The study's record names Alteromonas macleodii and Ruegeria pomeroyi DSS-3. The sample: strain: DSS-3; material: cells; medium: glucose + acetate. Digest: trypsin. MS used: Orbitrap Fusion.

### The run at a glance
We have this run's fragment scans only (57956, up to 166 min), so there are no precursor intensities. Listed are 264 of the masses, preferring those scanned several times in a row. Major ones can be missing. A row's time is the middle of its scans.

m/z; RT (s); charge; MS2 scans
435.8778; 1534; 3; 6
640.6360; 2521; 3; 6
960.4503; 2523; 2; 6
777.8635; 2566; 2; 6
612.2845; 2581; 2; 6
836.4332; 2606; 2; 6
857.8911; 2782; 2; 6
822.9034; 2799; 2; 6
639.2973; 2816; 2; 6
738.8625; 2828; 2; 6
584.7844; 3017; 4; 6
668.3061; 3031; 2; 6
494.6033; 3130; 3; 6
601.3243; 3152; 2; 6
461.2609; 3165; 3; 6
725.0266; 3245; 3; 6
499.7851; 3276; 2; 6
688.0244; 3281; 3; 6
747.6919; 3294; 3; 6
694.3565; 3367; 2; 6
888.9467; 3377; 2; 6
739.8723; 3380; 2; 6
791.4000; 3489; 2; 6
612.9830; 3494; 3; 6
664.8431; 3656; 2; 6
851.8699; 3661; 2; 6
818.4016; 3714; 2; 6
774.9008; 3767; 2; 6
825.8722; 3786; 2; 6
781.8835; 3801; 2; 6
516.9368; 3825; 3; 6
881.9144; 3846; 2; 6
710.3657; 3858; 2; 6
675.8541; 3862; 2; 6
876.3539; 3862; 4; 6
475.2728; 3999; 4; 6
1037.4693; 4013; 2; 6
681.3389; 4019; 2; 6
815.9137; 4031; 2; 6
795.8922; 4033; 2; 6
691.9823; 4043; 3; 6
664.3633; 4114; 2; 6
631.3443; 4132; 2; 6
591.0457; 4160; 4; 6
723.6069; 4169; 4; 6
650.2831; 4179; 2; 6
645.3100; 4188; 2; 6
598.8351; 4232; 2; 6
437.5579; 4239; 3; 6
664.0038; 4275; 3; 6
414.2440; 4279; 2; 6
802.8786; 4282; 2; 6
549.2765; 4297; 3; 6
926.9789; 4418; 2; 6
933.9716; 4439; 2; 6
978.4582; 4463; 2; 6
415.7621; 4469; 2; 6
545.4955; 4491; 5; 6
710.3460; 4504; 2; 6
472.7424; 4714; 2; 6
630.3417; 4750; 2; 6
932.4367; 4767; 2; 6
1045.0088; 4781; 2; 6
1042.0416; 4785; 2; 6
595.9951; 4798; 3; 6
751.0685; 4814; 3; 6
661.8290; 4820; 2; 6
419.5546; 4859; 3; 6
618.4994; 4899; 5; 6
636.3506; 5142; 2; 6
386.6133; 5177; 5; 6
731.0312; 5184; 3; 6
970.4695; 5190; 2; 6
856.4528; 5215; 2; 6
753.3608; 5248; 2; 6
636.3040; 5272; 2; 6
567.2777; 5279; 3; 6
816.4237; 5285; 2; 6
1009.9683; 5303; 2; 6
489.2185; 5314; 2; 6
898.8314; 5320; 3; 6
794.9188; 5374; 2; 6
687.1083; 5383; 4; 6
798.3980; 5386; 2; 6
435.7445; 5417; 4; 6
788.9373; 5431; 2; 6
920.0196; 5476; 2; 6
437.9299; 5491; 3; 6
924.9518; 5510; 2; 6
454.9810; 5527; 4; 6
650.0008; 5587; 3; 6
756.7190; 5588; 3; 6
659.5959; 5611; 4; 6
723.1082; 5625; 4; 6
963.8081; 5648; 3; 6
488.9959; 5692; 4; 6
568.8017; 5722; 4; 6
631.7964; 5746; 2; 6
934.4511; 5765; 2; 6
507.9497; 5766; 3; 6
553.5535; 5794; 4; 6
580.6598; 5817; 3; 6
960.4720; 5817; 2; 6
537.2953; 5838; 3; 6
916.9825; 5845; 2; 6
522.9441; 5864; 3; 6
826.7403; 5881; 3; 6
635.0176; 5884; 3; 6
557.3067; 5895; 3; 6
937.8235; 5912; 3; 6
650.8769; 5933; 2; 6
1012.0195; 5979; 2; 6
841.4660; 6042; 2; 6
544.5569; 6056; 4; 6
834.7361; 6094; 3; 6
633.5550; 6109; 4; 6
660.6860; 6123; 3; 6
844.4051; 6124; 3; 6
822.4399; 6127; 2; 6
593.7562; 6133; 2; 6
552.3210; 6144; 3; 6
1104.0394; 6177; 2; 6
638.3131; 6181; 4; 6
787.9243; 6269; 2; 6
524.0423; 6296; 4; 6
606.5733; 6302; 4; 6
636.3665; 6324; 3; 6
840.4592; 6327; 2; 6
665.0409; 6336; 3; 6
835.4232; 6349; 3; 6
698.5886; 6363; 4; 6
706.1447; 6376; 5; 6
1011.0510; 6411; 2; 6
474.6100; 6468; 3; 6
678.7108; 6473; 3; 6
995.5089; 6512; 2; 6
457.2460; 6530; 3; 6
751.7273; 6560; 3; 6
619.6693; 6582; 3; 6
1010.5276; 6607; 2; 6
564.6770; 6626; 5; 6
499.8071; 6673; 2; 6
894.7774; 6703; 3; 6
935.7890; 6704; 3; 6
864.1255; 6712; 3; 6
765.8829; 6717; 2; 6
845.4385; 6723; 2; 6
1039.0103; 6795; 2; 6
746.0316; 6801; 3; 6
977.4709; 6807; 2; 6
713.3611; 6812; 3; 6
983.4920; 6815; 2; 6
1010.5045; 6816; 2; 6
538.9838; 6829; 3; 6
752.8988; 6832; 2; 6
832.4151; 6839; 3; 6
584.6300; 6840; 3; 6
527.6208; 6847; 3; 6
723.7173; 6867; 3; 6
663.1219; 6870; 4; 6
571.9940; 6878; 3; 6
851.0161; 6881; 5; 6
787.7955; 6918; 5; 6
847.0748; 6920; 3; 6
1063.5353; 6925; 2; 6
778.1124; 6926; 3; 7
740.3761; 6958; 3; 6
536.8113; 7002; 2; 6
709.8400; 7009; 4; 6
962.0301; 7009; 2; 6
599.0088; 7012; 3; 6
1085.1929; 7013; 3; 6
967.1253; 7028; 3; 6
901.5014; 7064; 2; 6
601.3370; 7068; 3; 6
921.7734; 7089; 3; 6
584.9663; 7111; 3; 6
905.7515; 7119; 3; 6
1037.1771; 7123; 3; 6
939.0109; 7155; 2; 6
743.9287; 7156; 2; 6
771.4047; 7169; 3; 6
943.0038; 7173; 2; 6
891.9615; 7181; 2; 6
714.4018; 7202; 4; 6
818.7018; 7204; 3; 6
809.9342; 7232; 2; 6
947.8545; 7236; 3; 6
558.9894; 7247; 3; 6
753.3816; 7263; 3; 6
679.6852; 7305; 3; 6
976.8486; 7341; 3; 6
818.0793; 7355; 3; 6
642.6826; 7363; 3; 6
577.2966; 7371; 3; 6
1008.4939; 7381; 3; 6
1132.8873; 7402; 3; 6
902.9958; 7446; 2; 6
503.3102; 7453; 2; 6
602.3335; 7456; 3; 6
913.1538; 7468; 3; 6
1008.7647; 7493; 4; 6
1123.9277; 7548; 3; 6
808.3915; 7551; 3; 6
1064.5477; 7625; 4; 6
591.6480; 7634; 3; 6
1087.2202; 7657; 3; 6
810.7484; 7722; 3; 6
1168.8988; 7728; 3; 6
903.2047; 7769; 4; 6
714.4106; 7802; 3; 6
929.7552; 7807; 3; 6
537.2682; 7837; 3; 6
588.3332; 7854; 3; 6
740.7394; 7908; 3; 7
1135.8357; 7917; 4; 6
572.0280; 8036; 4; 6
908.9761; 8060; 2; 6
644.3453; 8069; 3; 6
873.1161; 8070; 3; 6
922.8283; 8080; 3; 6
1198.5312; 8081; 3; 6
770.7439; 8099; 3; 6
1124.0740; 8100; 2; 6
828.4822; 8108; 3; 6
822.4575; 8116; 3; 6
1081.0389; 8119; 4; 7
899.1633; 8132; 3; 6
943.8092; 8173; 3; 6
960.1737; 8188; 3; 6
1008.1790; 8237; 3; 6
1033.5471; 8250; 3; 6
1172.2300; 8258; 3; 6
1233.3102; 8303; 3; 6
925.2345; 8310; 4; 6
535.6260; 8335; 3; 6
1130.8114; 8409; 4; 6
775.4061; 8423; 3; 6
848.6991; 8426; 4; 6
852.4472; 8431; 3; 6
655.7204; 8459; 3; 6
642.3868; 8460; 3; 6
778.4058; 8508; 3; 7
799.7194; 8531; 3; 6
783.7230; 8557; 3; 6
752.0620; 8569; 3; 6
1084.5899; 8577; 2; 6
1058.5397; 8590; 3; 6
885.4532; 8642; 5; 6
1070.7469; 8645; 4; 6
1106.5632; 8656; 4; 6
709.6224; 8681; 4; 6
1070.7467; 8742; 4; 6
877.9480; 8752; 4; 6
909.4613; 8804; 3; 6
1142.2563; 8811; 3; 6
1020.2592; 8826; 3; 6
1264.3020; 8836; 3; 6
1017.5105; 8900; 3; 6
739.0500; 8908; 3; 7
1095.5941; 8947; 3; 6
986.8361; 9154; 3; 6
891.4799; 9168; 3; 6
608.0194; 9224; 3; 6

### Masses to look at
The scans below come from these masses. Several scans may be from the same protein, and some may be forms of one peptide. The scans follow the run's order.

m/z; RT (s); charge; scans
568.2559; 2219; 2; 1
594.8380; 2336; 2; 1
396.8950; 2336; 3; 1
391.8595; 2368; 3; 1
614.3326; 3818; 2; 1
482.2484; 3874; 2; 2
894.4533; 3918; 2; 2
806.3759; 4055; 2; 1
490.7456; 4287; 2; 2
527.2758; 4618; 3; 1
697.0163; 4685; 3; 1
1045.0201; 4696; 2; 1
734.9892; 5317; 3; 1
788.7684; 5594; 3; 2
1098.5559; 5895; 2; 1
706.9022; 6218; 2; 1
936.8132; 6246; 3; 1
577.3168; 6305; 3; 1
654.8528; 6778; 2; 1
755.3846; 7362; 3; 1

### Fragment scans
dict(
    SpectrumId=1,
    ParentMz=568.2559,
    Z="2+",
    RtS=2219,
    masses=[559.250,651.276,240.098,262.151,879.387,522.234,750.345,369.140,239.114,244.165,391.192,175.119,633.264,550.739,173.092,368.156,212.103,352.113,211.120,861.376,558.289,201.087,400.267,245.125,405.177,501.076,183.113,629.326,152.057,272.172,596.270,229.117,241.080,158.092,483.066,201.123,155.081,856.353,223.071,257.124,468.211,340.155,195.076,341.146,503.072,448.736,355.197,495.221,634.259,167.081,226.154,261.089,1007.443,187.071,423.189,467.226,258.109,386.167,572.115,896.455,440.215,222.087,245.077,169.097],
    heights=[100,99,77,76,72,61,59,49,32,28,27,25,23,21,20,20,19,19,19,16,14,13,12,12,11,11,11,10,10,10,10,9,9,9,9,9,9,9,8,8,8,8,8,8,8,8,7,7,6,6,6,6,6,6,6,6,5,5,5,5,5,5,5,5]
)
Sequence: QQEVEMESR [0.99]
Fragment assignments: 158.092 y1-NH3+, 175.119 y1+, 201.123 internal-EV-CO, 229.117 internal-EV, 239.114 b2-H2O+, 240.098 b2-NH3+, 245.125 y2-NH3+, 257.124 b2+, 258.109 internal-QE, 261.089 internal-EM, 262.151 y2+, 368.156 b3-H2O+, 369.140 b3-NH3+, 386.167 b3+, 391.192 y3+, 467.226 b4-H2O+, 468.211 b4-NH3+, 495.221 y8-H2O++, 522.234 y4+, 559.250 parent-H2O++, 596.270 b5-H2O+, 633.264 y5-H2O+, 651.276 y5+, 750.345 y6+, 856.353 b7-H2O+, 861.376 y7-H2O+, 879.387 y7+, 1007.443 y8+

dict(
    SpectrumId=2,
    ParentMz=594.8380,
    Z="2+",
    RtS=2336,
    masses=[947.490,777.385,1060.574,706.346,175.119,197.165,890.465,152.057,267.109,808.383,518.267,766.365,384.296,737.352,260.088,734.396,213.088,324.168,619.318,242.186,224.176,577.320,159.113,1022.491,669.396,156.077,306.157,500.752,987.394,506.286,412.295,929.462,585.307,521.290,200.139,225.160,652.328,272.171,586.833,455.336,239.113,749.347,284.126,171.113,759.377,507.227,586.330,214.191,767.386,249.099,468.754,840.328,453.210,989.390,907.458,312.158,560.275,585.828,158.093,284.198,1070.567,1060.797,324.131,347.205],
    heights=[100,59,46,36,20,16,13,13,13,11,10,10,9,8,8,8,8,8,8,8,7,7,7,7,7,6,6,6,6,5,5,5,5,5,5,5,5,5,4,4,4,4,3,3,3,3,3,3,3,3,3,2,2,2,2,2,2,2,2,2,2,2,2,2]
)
Sequence: KLGLASTGNATR [0.99]
Fragment assignments: 158.093 y1-NH3+, 171.113 internal-LG, 175.119 y1+, 214.191 a2+, 224.176 b2-H2O+, 225.160 b2-NH3+, 242.186 b2+, 284.198 internal-LGL, 347.205 y3+, 384.296 a4+, 412.295 b4+, 518.267 y5+, 585.828 parent-H2O++, 586.330 parent-NH3++, 619.318 y6+, 706.346 y7+, 759.377 y8-H2O+, 777.385 y8+, 890.465 y9+, 947.490 y10+, 1060.574 y11+
Further peaks fit a co-eluting peptide: APDVAC(+57.02)APHPR, charge 2, m/z 595.79; its peaks: 272.171 y2+, 284.126 b3+, 506.286 y4+, 577.320 y5+, 737.352 y6+, 808.383 y7+, 907.458 y8+

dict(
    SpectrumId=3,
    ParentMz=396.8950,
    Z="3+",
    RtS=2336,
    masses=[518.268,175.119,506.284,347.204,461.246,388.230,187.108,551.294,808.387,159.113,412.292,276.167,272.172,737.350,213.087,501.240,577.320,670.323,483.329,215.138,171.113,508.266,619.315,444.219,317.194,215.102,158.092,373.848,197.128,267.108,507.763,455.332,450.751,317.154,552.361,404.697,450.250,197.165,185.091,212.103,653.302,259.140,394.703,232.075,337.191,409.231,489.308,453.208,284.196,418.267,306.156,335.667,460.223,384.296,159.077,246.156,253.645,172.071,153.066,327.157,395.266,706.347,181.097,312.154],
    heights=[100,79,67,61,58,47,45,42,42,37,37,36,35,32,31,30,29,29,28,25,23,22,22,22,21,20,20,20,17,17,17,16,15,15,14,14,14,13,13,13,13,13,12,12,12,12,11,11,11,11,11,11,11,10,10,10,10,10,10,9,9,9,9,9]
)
The same neutral mass as scan 2, in a different charge state and at about the same time. The peaks in common include scan 2's b4+, y1+, y3+, y5+, y6+ and y7+.
Sequence: KLGLASTGNATR [0.99]
Fragment assignments: 158.092 y1-NH3+, 175.119 y1+, 259.140 y2-NH3+, 276.167 y2+, 284.196 internal-LGL, 347.204 y3+, 384.296 a4+, 395.266 b4-NH3+, 412.292 b4+, 444.219 y4-NH3+, 455.332 a5+, 461.246 y4+, 483.329 b5+, 501.240 y5-NH3+, 518.268 y5+, 619.315 y6+, 706.347 y7+
Further peaks fit a co-eluting peptide: APDVAC(+57.02)APHPR, charge 3, m/z 397.53; its peaks: 272.172 y2+, 409.231 y3+, 506.284 y4+, 577.320 y5+, 737.350 y6+, 808.387 y7+

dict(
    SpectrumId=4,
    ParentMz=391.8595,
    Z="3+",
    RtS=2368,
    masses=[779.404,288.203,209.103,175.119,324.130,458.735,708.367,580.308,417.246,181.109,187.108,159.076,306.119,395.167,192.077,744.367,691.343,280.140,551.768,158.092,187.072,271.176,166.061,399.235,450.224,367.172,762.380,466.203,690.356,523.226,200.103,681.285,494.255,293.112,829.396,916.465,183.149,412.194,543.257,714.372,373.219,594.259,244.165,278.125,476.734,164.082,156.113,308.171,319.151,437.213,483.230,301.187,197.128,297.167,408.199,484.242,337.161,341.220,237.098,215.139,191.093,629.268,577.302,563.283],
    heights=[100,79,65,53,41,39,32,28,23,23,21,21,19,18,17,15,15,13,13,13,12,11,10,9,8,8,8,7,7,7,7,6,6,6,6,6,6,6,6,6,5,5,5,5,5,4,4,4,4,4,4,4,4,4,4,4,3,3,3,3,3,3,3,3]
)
Sequence: ADAHAQYEIR [0.99]
Fragment assignments: 158.092 y1-NH3+, 159.076 a2+, 175.119 y1+, 181.109 internal-AH-CO, 187.072 b2+, 200.103 internal-AQ, 209.103 internal-AH, 271.176 y2-NH3+, 280.140 internal-AHA, 288.203 y2+, 293.112 internal-YE, 324.130 internal-DAH, 337.161 internal-HAQ, 367.172 a4+, 395.167 b4+, 399.235 y3-H2O+, 408.199 internal-AHAQ, 417.246 y3+, 450.224 y7-NH3++, 458.735 y7++, 466.203 b5+, 494.255 y8++, 543.257 y9-NH3++, 551.768 y9++, 563.283 y4-NH3+, 580.308 y4+, 594.259 b6+, 690.356 y5-H2O+, 691.343 y5-NH3+, 708.367 y5+, 762.380 y6-NH3+, 779.404 y6+, 916.465 y7+

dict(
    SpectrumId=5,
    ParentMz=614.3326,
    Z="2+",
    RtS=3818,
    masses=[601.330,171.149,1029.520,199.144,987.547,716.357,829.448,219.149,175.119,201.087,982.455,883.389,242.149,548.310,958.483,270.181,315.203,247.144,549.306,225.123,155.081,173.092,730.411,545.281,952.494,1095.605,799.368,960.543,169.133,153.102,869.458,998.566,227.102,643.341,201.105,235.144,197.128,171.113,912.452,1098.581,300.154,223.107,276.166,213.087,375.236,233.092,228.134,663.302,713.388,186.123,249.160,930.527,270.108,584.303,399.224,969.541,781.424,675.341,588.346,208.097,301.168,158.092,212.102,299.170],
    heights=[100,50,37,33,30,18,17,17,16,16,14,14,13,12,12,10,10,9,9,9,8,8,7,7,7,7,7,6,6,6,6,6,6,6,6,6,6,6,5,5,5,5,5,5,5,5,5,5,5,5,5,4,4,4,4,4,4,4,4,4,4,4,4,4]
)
Sequence: VVAEIDPEVTR [0.99]
Fragment assignments: 158.092 y1-NH3+, 171.113 internal-VA, 171.149 a2+, 173.092 internal-AE-CO, 175.119 y1+, 199.144 b2+, 201.087 internal-AE, 213.087 internal-DP, 227.102 internal-PE, 270.181 b3+, 276.166 y2+, 300.154 internal-VAE, 301.168 y5++, 375.236 y3+, 399.224 b4+, 584.303 y5-NH3+, 601.330 y5+, 716.357 y6+, 829.448 y7+, 952.494 b9+, 958.483 y8+, 1029.520 y9+

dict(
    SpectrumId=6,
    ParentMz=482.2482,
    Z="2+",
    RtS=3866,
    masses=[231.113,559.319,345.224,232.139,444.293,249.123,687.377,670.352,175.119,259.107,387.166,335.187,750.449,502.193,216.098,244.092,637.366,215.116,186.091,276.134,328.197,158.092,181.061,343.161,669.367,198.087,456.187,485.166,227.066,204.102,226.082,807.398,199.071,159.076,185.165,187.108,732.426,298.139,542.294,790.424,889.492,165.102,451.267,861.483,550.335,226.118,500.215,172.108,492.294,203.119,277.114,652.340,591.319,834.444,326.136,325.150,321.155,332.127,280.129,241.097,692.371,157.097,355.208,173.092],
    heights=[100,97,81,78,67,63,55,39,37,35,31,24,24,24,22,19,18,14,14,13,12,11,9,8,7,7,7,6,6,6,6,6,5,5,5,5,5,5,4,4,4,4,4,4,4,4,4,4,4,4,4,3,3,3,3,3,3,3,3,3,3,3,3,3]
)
Sequence: EFQDVIGR [0.99]
Fragment assignments: 158.092 y1-NH3+, 175.119 y1+, 215.116 y2-NH3+, 216.098 internal-QD-CO, 232.139 y2+, 244.092 internal-QD, 249.123 a2+, 259.107 b2-H2O+, 276.134 internal-FQ, 328.197 y3-NH3+, 335.187 y6-H2O++, 343.161 internal-QDV, 345.224 y3+, 387.166 b3-H2O+, 444.293 y4+, 502.193 b4-H2O+, 542.294 y5-NH3+, 559.319 y5+, 669.367 y6-H2O+, 670.352 y6-NH3+, 687.377 y6+, 834.444 y7+

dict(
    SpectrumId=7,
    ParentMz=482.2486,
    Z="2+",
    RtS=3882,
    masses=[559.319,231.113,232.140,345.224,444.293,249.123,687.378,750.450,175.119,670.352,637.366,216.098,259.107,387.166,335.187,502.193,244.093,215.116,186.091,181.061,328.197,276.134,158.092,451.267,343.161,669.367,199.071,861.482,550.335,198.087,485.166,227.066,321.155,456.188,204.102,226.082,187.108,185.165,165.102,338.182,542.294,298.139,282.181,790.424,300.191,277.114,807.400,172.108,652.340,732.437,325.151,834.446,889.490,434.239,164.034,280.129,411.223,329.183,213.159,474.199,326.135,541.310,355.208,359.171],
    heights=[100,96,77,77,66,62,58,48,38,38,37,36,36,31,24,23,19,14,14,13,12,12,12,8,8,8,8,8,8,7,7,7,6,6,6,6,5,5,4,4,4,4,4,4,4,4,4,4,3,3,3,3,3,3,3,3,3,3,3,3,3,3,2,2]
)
The same precursor as scan 6 and at about the same time. The peaks in common include that scan's y1+, y2+, y3+, y4+, y5+, y6+ and y7+.
Sequence: EFQDVIGR [0.99]
Fragment assignments: 158.092 y1-NH3+, 175.119 y1+, 185.165 internal-VI-CO, 213.159 internal-VI, 215.116 y2-NH3+, 216.098 internal-QD-CO, 232.140 y2+, 244.093 internal-QD, 249.123 a2+, 259.107 b2-H2O+, 276.134 internal-FQ, 277.114 b2+, 328.197 y3-NH3+, 335.187 y6-H2O++, 343.161 internal-QDV, 345.224 y3+, 387.166 b3-H2O+, 444.293 y4+, 502.193 b4-H2O+, 541.310 y5-H2O+, 542.294 y5-NH3+, 559.319 y5+, 669.367 y6-H2O+, 670.352 y6-NH3+, 687.378 y6+, 834.446 y7+

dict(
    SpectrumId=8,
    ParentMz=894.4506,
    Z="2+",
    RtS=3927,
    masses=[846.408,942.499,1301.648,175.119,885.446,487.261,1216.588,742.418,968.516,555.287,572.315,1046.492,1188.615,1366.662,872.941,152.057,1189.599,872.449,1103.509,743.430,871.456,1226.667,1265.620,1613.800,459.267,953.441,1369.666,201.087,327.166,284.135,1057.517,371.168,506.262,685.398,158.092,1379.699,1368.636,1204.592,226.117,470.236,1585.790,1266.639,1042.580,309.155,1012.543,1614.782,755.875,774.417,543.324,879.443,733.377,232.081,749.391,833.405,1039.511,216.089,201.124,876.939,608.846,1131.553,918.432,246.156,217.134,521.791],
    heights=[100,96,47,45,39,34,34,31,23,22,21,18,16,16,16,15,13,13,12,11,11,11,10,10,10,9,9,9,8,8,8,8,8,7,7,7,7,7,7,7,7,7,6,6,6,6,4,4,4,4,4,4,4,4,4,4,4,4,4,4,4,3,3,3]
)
Sequence: VSGSRPFDAEGLPTQAR [0.90]
Fragment assignments: 158.092 y1-NH3+, 175.119 y1+, 201.087 internal-AE, 226.117 b3-H2O+, 246.156 y2+, 309.155 internal-PTQ-H2O, 327.166 internal-PTQ, 459.267 a5+, 470.236 b5-NH3+, 487.261 b5+, 555.287 y5-NH3+, 572.315 y5+, 685.398 y6+, 742.418 y7+, 846.408 b8+, 871.456 y8+, 885.446 parent-H2O++, 942.499 y9+, 1039.511 y10-H2O+, 1046.492 b10+, 1057.517 y10+, 1103.509 b11+, 1204.592 y11+, 1216.588 b12+, 1301.648 y12+, 1585.790 a16+, 1613.800 b16+

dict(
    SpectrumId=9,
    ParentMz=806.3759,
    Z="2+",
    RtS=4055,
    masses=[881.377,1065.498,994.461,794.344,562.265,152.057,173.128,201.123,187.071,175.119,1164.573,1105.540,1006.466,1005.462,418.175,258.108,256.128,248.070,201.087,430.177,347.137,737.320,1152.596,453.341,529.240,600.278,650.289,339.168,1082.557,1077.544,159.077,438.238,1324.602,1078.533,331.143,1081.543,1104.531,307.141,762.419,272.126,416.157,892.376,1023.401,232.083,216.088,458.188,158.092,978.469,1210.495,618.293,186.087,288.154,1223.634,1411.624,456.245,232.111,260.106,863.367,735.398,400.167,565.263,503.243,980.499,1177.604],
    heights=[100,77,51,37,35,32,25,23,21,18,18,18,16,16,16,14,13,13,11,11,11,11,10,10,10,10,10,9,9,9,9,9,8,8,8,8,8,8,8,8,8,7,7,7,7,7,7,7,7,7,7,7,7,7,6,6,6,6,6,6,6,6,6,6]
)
Sequence: SLSC(+57.02)VAISGSGTGMER [0.99]
Fragment assignments: 158.092 y1-NH3+, 159.077 internal-GT, 173.128 a2+, 175.119 y1+, 201.123 b2+, 232.111 internal-C(+57.02)V-CO, 248.070 internal-SC(+57.02), 260.106 internal-C(+57.02)V, 288.154 b3+, 331.143 internal-C(+57.02)VA, 347.137 internal-SC(+57.02)V, 418.175 y3-NH3+, 430.177 b4-H2O+, 529.240 b5-H2O+, 600.278 b6-H2O+, 618.293 b6+, 650.289 y6+, 737.320 y7+, 794.344 y8+, 863.367 y9-H2O+, 881.377 y9+, 994.461 y10+, 1065.498 y11+, 1164.573 y12+, 1324.602 y13+, 1411.624 y14+

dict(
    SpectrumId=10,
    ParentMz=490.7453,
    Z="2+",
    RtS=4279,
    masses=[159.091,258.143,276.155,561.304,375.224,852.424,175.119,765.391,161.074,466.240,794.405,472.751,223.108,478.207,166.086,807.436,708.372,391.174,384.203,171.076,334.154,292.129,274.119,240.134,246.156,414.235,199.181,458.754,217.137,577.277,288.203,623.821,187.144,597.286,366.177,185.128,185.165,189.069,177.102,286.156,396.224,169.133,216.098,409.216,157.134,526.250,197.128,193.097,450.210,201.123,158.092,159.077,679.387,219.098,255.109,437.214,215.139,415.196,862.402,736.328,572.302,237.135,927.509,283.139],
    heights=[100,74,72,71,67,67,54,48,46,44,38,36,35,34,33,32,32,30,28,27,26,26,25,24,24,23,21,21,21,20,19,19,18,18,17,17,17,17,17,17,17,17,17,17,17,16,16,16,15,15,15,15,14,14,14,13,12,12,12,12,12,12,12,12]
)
Sequence: GASGFWVEK [0.99]
Fragment assignments: 159.091 imm W, 216.098 b3+, 255.109 b4-H2O+, 258.143 y2-H2O+, 274.119 internal-SGF-H2O, 276.155 y2+, 292.129 internal-SGF, 375.224 y3+, 391.174 internal-GFW, 415.196 internal-WVE, 478.207 internal-SGFW, 561.304 y4+, 708.372 y5+, 765.391 y6+, 852.424 y7+

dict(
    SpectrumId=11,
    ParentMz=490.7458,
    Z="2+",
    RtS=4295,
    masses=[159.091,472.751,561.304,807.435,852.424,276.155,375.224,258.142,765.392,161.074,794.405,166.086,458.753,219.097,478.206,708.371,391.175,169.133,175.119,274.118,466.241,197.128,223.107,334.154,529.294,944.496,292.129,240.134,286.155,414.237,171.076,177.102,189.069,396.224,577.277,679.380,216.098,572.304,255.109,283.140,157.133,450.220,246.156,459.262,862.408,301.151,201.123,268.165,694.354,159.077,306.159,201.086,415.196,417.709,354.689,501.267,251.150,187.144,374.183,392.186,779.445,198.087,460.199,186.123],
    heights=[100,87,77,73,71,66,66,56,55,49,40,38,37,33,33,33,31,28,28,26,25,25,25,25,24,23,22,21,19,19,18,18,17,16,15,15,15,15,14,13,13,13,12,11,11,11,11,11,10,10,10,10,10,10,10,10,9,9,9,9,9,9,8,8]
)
The same precursor as scan 10 and at about the same time. The peaks in common include scan 10's b3+, y2+, y3+, y4+, y5+, y6+ and y7+.
Sequence: GASGFWVEK [0.99]
Fragment assignments: 159.091 imm W, 198.087 b3-H2O+, 216.098 b3+, 255.109 b4-H2O+, 258.142 y2-H2O+, 274.118 internal-SGF-H2O, 276.155 y2+, 292.129 internal-SGF, 354.689 y5++, 375.224 y3+, 391.175 internal-GFW, 415.196 internal-WVE, 417.709 y7-H2O++, 478.206 internal-SGFW, 561.304 y4+, 708.371 y5+, 765.392 y6+, 852.424 y7+

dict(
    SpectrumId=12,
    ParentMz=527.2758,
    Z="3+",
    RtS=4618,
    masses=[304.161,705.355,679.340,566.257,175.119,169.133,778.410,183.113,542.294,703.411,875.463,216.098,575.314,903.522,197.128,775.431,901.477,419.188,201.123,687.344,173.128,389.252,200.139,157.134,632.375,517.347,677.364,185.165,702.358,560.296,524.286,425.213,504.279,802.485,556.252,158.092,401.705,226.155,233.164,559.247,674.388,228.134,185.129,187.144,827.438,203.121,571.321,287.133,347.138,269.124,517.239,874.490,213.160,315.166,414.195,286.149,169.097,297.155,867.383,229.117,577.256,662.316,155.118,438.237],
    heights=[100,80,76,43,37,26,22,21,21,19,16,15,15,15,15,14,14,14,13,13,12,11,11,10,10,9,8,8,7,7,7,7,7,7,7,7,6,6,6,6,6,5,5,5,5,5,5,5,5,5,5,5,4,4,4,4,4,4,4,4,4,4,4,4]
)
Sequence: KPATGSYPVLFDER [0.99]
Fragment assignments: 158.092 y1-NH3+, 169.097 internal-PA, 169.133 internal-PV-CO, 175.119 y1+, 185.165 internal-VL-CO, 197.128 internal-PV, 213.160 internal-VL, 226.155 b2+, 228.134 b5++, 286.149 y2-H2O+, 287.133 y2-NH3+, 304.161 y2+, 401.705 b8++, 414.195 internal-PATGS, 419.188 y3+, 438.237 y7++, 524.286 b6-H2O+, 542.294 b6+, 566.257 y4+, 662.316 y5-NH3+, 677.364 a7+, 679.340 y5+, 687.344 b7-H2O+, 705.355 b7+, 778.410 y6+, 875.463 y7+, 901.477 b9+
Further peaks fit a co-eluting peptide: KQVSQMVTVADLTR, charge 3, m/z 525.96; its peaks: 389.252 y3+, 504.279 y4+, 571.321 b5+, 575.314 y5+, 674.388 y6+, 702.358 b6+, 775.431 y7+

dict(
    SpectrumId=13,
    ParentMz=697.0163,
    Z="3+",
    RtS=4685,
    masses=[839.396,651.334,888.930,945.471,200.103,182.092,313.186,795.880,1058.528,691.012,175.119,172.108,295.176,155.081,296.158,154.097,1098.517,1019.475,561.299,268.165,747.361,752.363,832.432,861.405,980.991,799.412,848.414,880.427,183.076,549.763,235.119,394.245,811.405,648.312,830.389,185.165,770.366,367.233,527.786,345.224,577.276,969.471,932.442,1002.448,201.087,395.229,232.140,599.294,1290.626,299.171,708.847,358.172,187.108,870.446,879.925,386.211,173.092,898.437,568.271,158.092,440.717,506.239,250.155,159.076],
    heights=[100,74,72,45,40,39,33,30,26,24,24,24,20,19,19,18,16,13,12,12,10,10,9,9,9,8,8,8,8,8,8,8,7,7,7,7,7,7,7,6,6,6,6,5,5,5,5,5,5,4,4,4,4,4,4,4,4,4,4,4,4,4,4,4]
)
Sequence: QAIVSSSDSRPEALAAMAER [0.99]
Fragment assignments: 158.092 y1-NH3+, 172.108 a2+, 173.092 internal-EA-CO, 175.119 y1+, 182.092 b2-H2O+, 183.076 b2-NH3+, 187.108 internal-VS, 200.103 b2+, 201.087 internal-EA, 295.176 b3-H2O+, 296.158 b3-NH3+, 313.186 b3+, 358.172 y3-NH3+, 394.245 b4-H2O+, 395.229 b4-NH3+, 506.239 y4+, 577.276 y5+, 648.312 y6+, 651.334 y12++, 691.012 parent-H2O+++, 708.847 y13++, 752.363 y14++, 770.366 b8-H2O+, 795.880 y15++, 830.389 y16-H2O++, 832.432 y8+, 839.396 y16++, 879.925 y17-H2O++, 888.930 y17++, 945.471 y18++, 980.991 y19++, 1058.528 y10+
Further peaks fit a co-eluting peptide: AASRPVNDSAEVAQVGTISANGESEIGR, charge 4, m/z 697.10; its peaks: 232.140 y2+, 345.224 y3+, 561.299 y5+, 747.361 y7+, 811.405 b8+, 861.405 y8+, 898.437 b9+, 932.442 y9+, 969.471 b10+, 1019.475 y10+, 1098.517 b11+, 1290.626 y13+

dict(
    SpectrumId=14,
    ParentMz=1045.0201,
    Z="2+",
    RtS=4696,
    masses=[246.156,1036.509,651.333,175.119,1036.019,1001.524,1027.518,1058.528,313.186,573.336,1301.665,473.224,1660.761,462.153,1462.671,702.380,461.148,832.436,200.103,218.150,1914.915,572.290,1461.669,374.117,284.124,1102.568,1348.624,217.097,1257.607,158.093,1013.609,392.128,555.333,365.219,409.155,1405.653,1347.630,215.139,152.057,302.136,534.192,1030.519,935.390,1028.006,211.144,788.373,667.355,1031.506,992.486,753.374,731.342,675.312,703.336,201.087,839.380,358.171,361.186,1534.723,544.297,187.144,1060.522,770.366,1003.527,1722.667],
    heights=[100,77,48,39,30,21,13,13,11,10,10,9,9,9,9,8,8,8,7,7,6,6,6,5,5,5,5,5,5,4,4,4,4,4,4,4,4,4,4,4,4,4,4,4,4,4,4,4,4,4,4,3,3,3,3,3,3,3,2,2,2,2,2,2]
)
The same neutral mass as scan 13, in a different charge state and at about the same time. Shared peaks include scan 13's b2+, b3+, y1+, y8+, y10+ and y12++.
Sequence: QAIVSSSDSRPEALAAMAER [0.90]
Fragment assignments: 158.093 y1-NH3+, 175.119 y1+, 200.103 b2+, 201.087 internal-EA, 313.186 b3+, 358.171 y3-NH3+, 651.333 y12++, 770.366 b8-H2O+, 788.373 b8+, 832.436 y8+, 1031.506 b10+, 1036.019 parent-H2O++, 1036.509 parent-NH3++, 1058.528 y10+, 1257.607 b12+, 1301.665 y12+, 1660.761 y16-NH3+, 1914.915 b19+

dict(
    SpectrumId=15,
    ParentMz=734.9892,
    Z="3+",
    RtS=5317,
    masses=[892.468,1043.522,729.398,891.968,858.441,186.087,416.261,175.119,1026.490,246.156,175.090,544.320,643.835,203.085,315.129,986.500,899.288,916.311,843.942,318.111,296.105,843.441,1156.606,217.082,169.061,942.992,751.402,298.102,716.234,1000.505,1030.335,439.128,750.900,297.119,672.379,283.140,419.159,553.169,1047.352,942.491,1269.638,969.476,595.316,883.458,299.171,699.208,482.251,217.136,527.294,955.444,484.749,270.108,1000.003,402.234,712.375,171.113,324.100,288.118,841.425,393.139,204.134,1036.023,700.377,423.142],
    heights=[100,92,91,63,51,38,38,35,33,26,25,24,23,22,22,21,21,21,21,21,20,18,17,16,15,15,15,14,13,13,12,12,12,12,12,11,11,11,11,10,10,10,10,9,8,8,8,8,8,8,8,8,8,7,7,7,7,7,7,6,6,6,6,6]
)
Sequence: C(+57.02)YDNYEAMIGQEGQQGLAR [0.99]
Fragment assignments: 171.113 internal-IG, 175.090 internal-AM-CO, 175.119 y1+, 186.087 internal-GQ, 203.085 internal-AM, 246.156 y2+, 296.105 a2+, 297.119 internal-GQE-H2O, 299.171 internal-IGQ, 315.129 internal-GQE, 324.100 b2+, 393.139 internal-YDN, 416.261 y4+, 439.128 b3+, 484.749 y9-H2O++, 527.294 y5-NH3+, 544.320 y5+, 553.169 b4+, 672.379 y6+, 699.208 b5-NH3+, 712.375 y7-NH3+, 716.234 b5+, 729.398 y7+, 858.441 y8+, 899.288 b7-NH3+, 916.311 b7+, 969.476 y9-NH3+, 986.500 y9+, 1026.490 y10-NH3+, 1030.335 b8-NH3+, 1043.522 y10+, 1047.352 b8+, 1156.606 y11+, 1269.638 y12-H2O+

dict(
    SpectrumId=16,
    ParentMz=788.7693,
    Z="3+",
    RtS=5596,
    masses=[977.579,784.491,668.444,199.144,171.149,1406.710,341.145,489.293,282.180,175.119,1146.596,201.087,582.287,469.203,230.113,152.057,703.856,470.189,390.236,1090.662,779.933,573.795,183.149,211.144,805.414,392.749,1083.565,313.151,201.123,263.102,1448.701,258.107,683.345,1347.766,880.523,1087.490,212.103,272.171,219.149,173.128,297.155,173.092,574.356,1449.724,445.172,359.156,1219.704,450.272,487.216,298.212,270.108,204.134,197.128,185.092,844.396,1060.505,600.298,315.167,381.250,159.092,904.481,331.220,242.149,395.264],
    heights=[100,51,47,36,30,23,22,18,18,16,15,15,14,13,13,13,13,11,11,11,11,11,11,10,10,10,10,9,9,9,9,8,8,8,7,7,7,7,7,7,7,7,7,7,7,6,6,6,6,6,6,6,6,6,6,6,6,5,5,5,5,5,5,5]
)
Sequence: unassigned
Several fragments fit a peptide of similar m/z: QTGAELPPDPILVAR, charge 2, m/z 788.94; its peaks: 175.119 y1+, 230.113 b2+, 487.216 b5+, 600.298 b6+, 668.444 y6+, 880.523 y8+, 977.579 y9+, 1090.662 y10+, 1219.704 y11+, 1347.766 y13+

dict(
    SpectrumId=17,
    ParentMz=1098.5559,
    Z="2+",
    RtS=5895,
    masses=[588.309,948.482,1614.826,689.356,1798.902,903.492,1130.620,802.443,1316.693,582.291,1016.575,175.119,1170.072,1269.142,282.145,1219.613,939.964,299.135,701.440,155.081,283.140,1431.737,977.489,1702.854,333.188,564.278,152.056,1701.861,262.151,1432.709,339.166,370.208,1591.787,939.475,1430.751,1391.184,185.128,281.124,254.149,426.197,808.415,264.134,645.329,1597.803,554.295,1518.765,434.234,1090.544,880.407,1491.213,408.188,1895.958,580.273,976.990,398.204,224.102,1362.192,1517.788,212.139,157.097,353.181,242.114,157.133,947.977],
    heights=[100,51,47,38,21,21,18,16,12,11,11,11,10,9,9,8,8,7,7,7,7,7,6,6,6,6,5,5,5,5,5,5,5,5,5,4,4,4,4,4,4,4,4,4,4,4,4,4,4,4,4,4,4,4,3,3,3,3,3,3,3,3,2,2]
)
Sequence: GVSGPPSPSNWNLTLTPGTASR [0.99]
Fragment assignments: 155.081 internal-GP, 157.097 b2+, 175.119 y1+, 224.102 internal-SGP-H2O, 242.114 internal-SGP, 262.151 y2+, 264.134 internal-PPS-H2O, 281.124 internal-PSN-H2O, 282.145 internal-PPS, 283.140 b4-H2O+, 299.135 internal-PSN, 333.188 y3+, 339.166 internal-SGPP, 370.208 a5+, 398.204 b5+, 434.234 y4+, 554.295 a7+, 564.278 b7-H2O+, 580.273 internal-PPSPSN, 582.291 b7+, 588.309 y6+, 689.356 y7+, 802.443 y8+, 880.407 b10+, 903.492 y9+, 939.475 y18-H2O++, 939.964 y18-NH3++, 948.482 y18++, 976.990 y19++, 977.489 y19++ 13C, 1016.575 y10+, 1130.620 y11+, 1316.693 y12+, 1430.751 y13+, 1517.788 y14+, 1591.787 b16-NH3+, 1597.803 y15-NH3+, 1614.826 y15+, 1701.861 y16+, 1702.854 y16+ 13C, 1798.902 y17+, 1895.958 y18+

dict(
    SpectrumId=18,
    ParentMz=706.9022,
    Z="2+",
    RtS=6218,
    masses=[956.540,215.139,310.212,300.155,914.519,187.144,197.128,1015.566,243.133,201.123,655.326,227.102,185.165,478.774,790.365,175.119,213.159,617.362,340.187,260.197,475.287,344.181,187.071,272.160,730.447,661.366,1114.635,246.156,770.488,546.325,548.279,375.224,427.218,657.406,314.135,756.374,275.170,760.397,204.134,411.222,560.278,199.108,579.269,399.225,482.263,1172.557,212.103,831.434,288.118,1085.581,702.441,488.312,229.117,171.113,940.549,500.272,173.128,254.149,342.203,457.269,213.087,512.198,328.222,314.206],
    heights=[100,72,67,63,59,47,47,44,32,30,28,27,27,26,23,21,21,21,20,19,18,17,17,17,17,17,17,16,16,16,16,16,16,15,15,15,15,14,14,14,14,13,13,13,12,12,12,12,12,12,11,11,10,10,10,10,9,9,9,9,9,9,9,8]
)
Sequence: LTLEPELAASLAGK [0.99]
Fragment assignments: 187.144 a2+, 197.128 b2-H2O+, 204.134 y2+, 215.139 b2+, 254.149 internal-ASL-H2O, 272.160 internal-ASL, 275.170 y3+, 310.212 b3-H2O+, 328.222 b3+, 340.187 internal-LEP, 344.181 internal-TLE, 411.222 internal-PELA, 457.269 b4+, 475.287 y5+, 478.774 y10++, 482.263 internal-PELAA, 546.325 y6+, 617.362 y7+, 730.447 y8+, 956.540 y10+, 1085.581 y11+
Further peaks fit a co-eluting peptide: ADIVTPDTLIDIK, charge 2, m/z 707.40; its peaks: 187.071 b2+, 260.197 y2+, 300.155 b3+, 375.224 y3+, 399.225 b4+, 500.272 b5+, 702.441 y6+, 914.519 y8+, 1015.566 y9+, 1114.635 y10+

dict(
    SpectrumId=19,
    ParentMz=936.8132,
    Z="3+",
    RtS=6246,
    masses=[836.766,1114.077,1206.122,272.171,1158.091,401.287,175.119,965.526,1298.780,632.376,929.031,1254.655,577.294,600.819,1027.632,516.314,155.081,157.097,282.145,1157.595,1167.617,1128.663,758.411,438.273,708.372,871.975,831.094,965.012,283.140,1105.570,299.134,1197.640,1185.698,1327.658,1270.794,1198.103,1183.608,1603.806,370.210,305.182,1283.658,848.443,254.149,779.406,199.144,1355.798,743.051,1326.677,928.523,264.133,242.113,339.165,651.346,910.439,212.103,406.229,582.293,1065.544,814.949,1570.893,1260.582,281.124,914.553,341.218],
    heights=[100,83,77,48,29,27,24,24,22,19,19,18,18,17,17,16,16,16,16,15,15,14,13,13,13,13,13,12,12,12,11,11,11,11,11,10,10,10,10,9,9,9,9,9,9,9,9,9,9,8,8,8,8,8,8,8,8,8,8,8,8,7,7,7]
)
Relative to scan 17, this peptide measures about 612.32 Da heavier. Shared peaks include that scan's b2+, b7+ and y1+. Shifted by that mass, divided by the ion's charge: scan 17's y18++ to 1254.655 (y23++ here).
Sequence: GVSGPPSPSNWNLTLTPGTASRDDLIR [0.99]
Fragment assignments: 157.097 b2+, 175.119 y1+, 242.113 internal-SGP, 264.133 internal-PPS-H2O, 281.124 internal-PSN-H2O, 282.145 internal-PPS, 283.140 b4-H2O+, 299.134 internal-PSN, 339.165 internal-SGPP, 401.287 y3+, 516.314 y4+, 582.293 b7+, 600.819 y11++, 651.346 y12++, 758.411 y14++, 814.949 y15++, 871.975 y16++, 965.012 y17++, 1065.544 y19++, 1105.570 y20-NH3++, 1114.077 y20++, 1157.595 y21++, 1158.091 y21++ 13C, 1183.608 y11-NH3+, 1206.122 y22++, 1254.655 y23++, 1283.658 y12-H2O+, 1326.677 y25++

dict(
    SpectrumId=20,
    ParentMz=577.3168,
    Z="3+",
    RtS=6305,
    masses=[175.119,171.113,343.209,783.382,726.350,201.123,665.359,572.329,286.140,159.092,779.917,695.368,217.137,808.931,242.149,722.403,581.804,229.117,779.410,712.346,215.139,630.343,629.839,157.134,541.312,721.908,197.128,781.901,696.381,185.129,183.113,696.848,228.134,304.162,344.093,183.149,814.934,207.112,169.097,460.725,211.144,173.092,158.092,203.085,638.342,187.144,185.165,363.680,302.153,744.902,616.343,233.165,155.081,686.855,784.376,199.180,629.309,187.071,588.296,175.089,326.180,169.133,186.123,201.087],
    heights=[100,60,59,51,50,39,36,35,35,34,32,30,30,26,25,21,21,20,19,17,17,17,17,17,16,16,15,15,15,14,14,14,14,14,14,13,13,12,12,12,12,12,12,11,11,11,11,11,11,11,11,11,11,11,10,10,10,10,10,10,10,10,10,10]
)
Sequence: LGAVNLSAQMVDSLRR [0.90]
Fragment assignments: 158.092 y1-NH3+, 171.113 b2+, 175.119 y1+, 228.134 internal-GAV, 242.149 b3+, 581.804 y10++, 629.839 y11-NH3++, 630.343 y11-NH3++ 13C, 638.342 y11++, 686.855 y12-NH3++, 695.368 y12++, 744.902 y13++, 808.931 y15++

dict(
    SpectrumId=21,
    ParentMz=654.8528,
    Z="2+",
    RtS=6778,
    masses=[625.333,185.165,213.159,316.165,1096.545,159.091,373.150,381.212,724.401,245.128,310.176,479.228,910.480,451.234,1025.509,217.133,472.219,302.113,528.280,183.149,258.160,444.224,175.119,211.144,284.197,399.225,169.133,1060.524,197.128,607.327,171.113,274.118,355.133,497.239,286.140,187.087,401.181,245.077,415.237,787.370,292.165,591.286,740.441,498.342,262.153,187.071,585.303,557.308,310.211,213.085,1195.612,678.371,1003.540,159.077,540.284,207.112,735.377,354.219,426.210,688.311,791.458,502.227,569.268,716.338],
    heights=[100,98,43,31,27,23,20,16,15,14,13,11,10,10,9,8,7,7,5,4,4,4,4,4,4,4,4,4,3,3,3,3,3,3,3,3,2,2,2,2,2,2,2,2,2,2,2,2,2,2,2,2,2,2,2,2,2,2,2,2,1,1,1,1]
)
Sequence: LVADWVPFAYK [0.99]
Fragment assignments: 159.077 internal-AD-CO, 159.091 imm W, 169.133 internal-VP-CO, 171.113 internal-VA, 185.165 a2+, 187.071 internal-AD, 197.128 internal-VP, 213.159 b2+, 217.133 internal-PF-CO, 245.128 internal-PF, 274.118 internal-DW-CO, 284.197 b3+, 286.140 internal-VAD, 292.165 y2-H2O+, 302.113 internal-DW, 310.176 y2+, 316.165 internal-PFA, 373.150 internal-ADW, 381.212 y3+, 399.225 b4+, 401.181 internal-DWV, 472.219 internal-VADW, 479.228 internal-PFAY, 528.280 y4+, 557.308 a5+, 585.303 b5+, 625.333 y5+, 724.401 y6+, 910.480 y7+, 1025.509 y8+, 1096.545 y9+, 1195.612 y10+
Further peaks fit a co-eluting peptide: IVHANAELNPDLFWAVR, charge 3, m/z 655.68; its peaks: 175.119 y1+, 678.371 y5+, 735.377 b7+, 791.458 y6+, 1003.540 y8+

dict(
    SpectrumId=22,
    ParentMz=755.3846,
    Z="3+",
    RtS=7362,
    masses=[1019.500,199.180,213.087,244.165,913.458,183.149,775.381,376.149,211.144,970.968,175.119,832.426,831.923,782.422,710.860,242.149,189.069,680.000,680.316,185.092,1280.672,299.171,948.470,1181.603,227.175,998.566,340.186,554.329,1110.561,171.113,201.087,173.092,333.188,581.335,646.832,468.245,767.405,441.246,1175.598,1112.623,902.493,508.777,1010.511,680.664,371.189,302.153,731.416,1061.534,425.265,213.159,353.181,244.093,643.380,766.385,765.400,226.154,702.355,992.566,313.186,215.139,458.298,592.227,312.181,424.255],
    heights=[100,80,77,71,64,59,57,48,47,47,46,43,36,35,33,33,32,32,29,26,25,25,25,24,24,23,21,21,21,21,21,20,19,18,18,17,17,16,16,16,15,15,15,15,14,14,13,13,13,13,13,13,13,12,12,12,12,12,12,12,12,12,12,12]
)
Sequence: LIPDYLEQFEGLDRIEGTR [0.90]
Fragment assignments: 175.119 y1+, 199.180 a2+, 227.175 b2+, 333.188 y3+, 353.181 internal-LEQ-H2O, 371.189 internal-LEQ, 376.149 internal-PDY, 508.777 y9++, 646.832 y11++, 680.000 y17+++, 702.355 y12-NH3++, 710.860 y12++, 731.416 y6+, 766.385 y13-H2O++, 775.381 y13++, 831.923 y14++, 832.426 y14++ 13C, 913.458 y15++, 970.968 y16++, 1019.500 y17++
Further peaks fit a co-eluting peptide: IQGIAAPMPLVNIDTDM(+15.99)IIPK, charge 3, m/z 756.08; its peaks: 242.149 b2+, 244.165 y2+, 299.171 b3+, 554.329 b6+, 782.422 b8+, 948.470 y8+, 1175.598 y10+

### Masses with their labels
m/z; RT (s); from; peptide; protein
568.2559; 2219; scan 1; QQEVEMESR; Transcriptional regulator, GntR family (Q5LQE0)
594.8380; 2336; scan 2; KLGLASTGNATR; PmbA (Q5LMX0)
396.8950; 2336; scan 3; KLGLASTGNATR; PmbA (Q5LMX0)
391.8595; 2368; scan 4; ADAHAQYEIR; thyX
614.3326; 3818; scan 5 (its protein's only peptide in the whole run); VVAEIDPEVTR; Membrane protein, putative (Q5LRW0) (rests on one peptide)
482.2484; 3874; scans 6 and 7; EFQDVIGR; thyX
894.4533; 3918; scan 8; VSGSRPFDAEGLPTQAR; PmbA (Q5LMX0)
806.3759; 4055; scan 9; SLSC(+57.02)VAISGSGTGMER; PmbA (Q5LMX0)
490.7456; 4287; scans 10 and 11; GASGFWVEK; PmbA (Q5LMX0)
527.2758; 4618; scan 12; KPATGSYPVLFDER; PmbA (Q5LMX0)
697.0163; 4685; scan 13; QAIVSSSDSRPEALAAMAER; PmbA (Q5LMX0)
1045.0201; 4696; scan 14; QAIVSSSDSRPEALAAMAER; PmbA (Q5LMX0)
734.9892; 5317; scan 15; C(+57.02)YDNYEAMIGQEGQQGLAR; thyX
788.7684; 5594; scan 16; unlabelled; -
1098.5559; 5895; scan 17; GVSGPPSPSNWNLTLTPGTASR; PmbA (Q5LMX0)
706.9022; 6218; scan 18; LTLEPELAASLAGK; Transcriptional regulator, GntR family (Q5LQE0)
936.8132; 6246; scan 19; GVSGPPSPSNWNLTLTPGTASRDDLIR; PmbA (Q5LMX0)
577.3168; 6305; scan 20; LGAVNLSAQMVDSLRR; thyX
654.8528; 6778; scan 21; LVADWVPFAYK; thyX
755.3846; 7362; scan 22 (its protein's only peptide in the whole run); LIPDYLEQFEGLDRIEGTR; YdhG-like domain-containing protein (Q5LMS7) (rests on one peptide)

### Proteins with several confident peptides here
- Scans 1 and 18: 2 peptides of Transcriptional regulator, GntR family (SPO2550, Q5LQE0). These scans cover residues 95-108 and 225-233 of its 237 residues.
- Scans 2, 3, 8, 9, 10, 11, 12, 13, 14, 17 and 19: 8 peptides of PmbA (SPO3442, Q5LMX0). These scans cover residues 84-103, 198-213, 248-261, 310-326, 346-384 and 410-418 of its 468 residues.
- Scans 4, 6, 7, 15, 20 and 21: 5 peptides of Flavin-dependent thymidylate synthase (thyX, Q5LTY7). These scans cover residues 174-192, 224-233, 242-252, 259-274 and 295-302 of its 302 residues.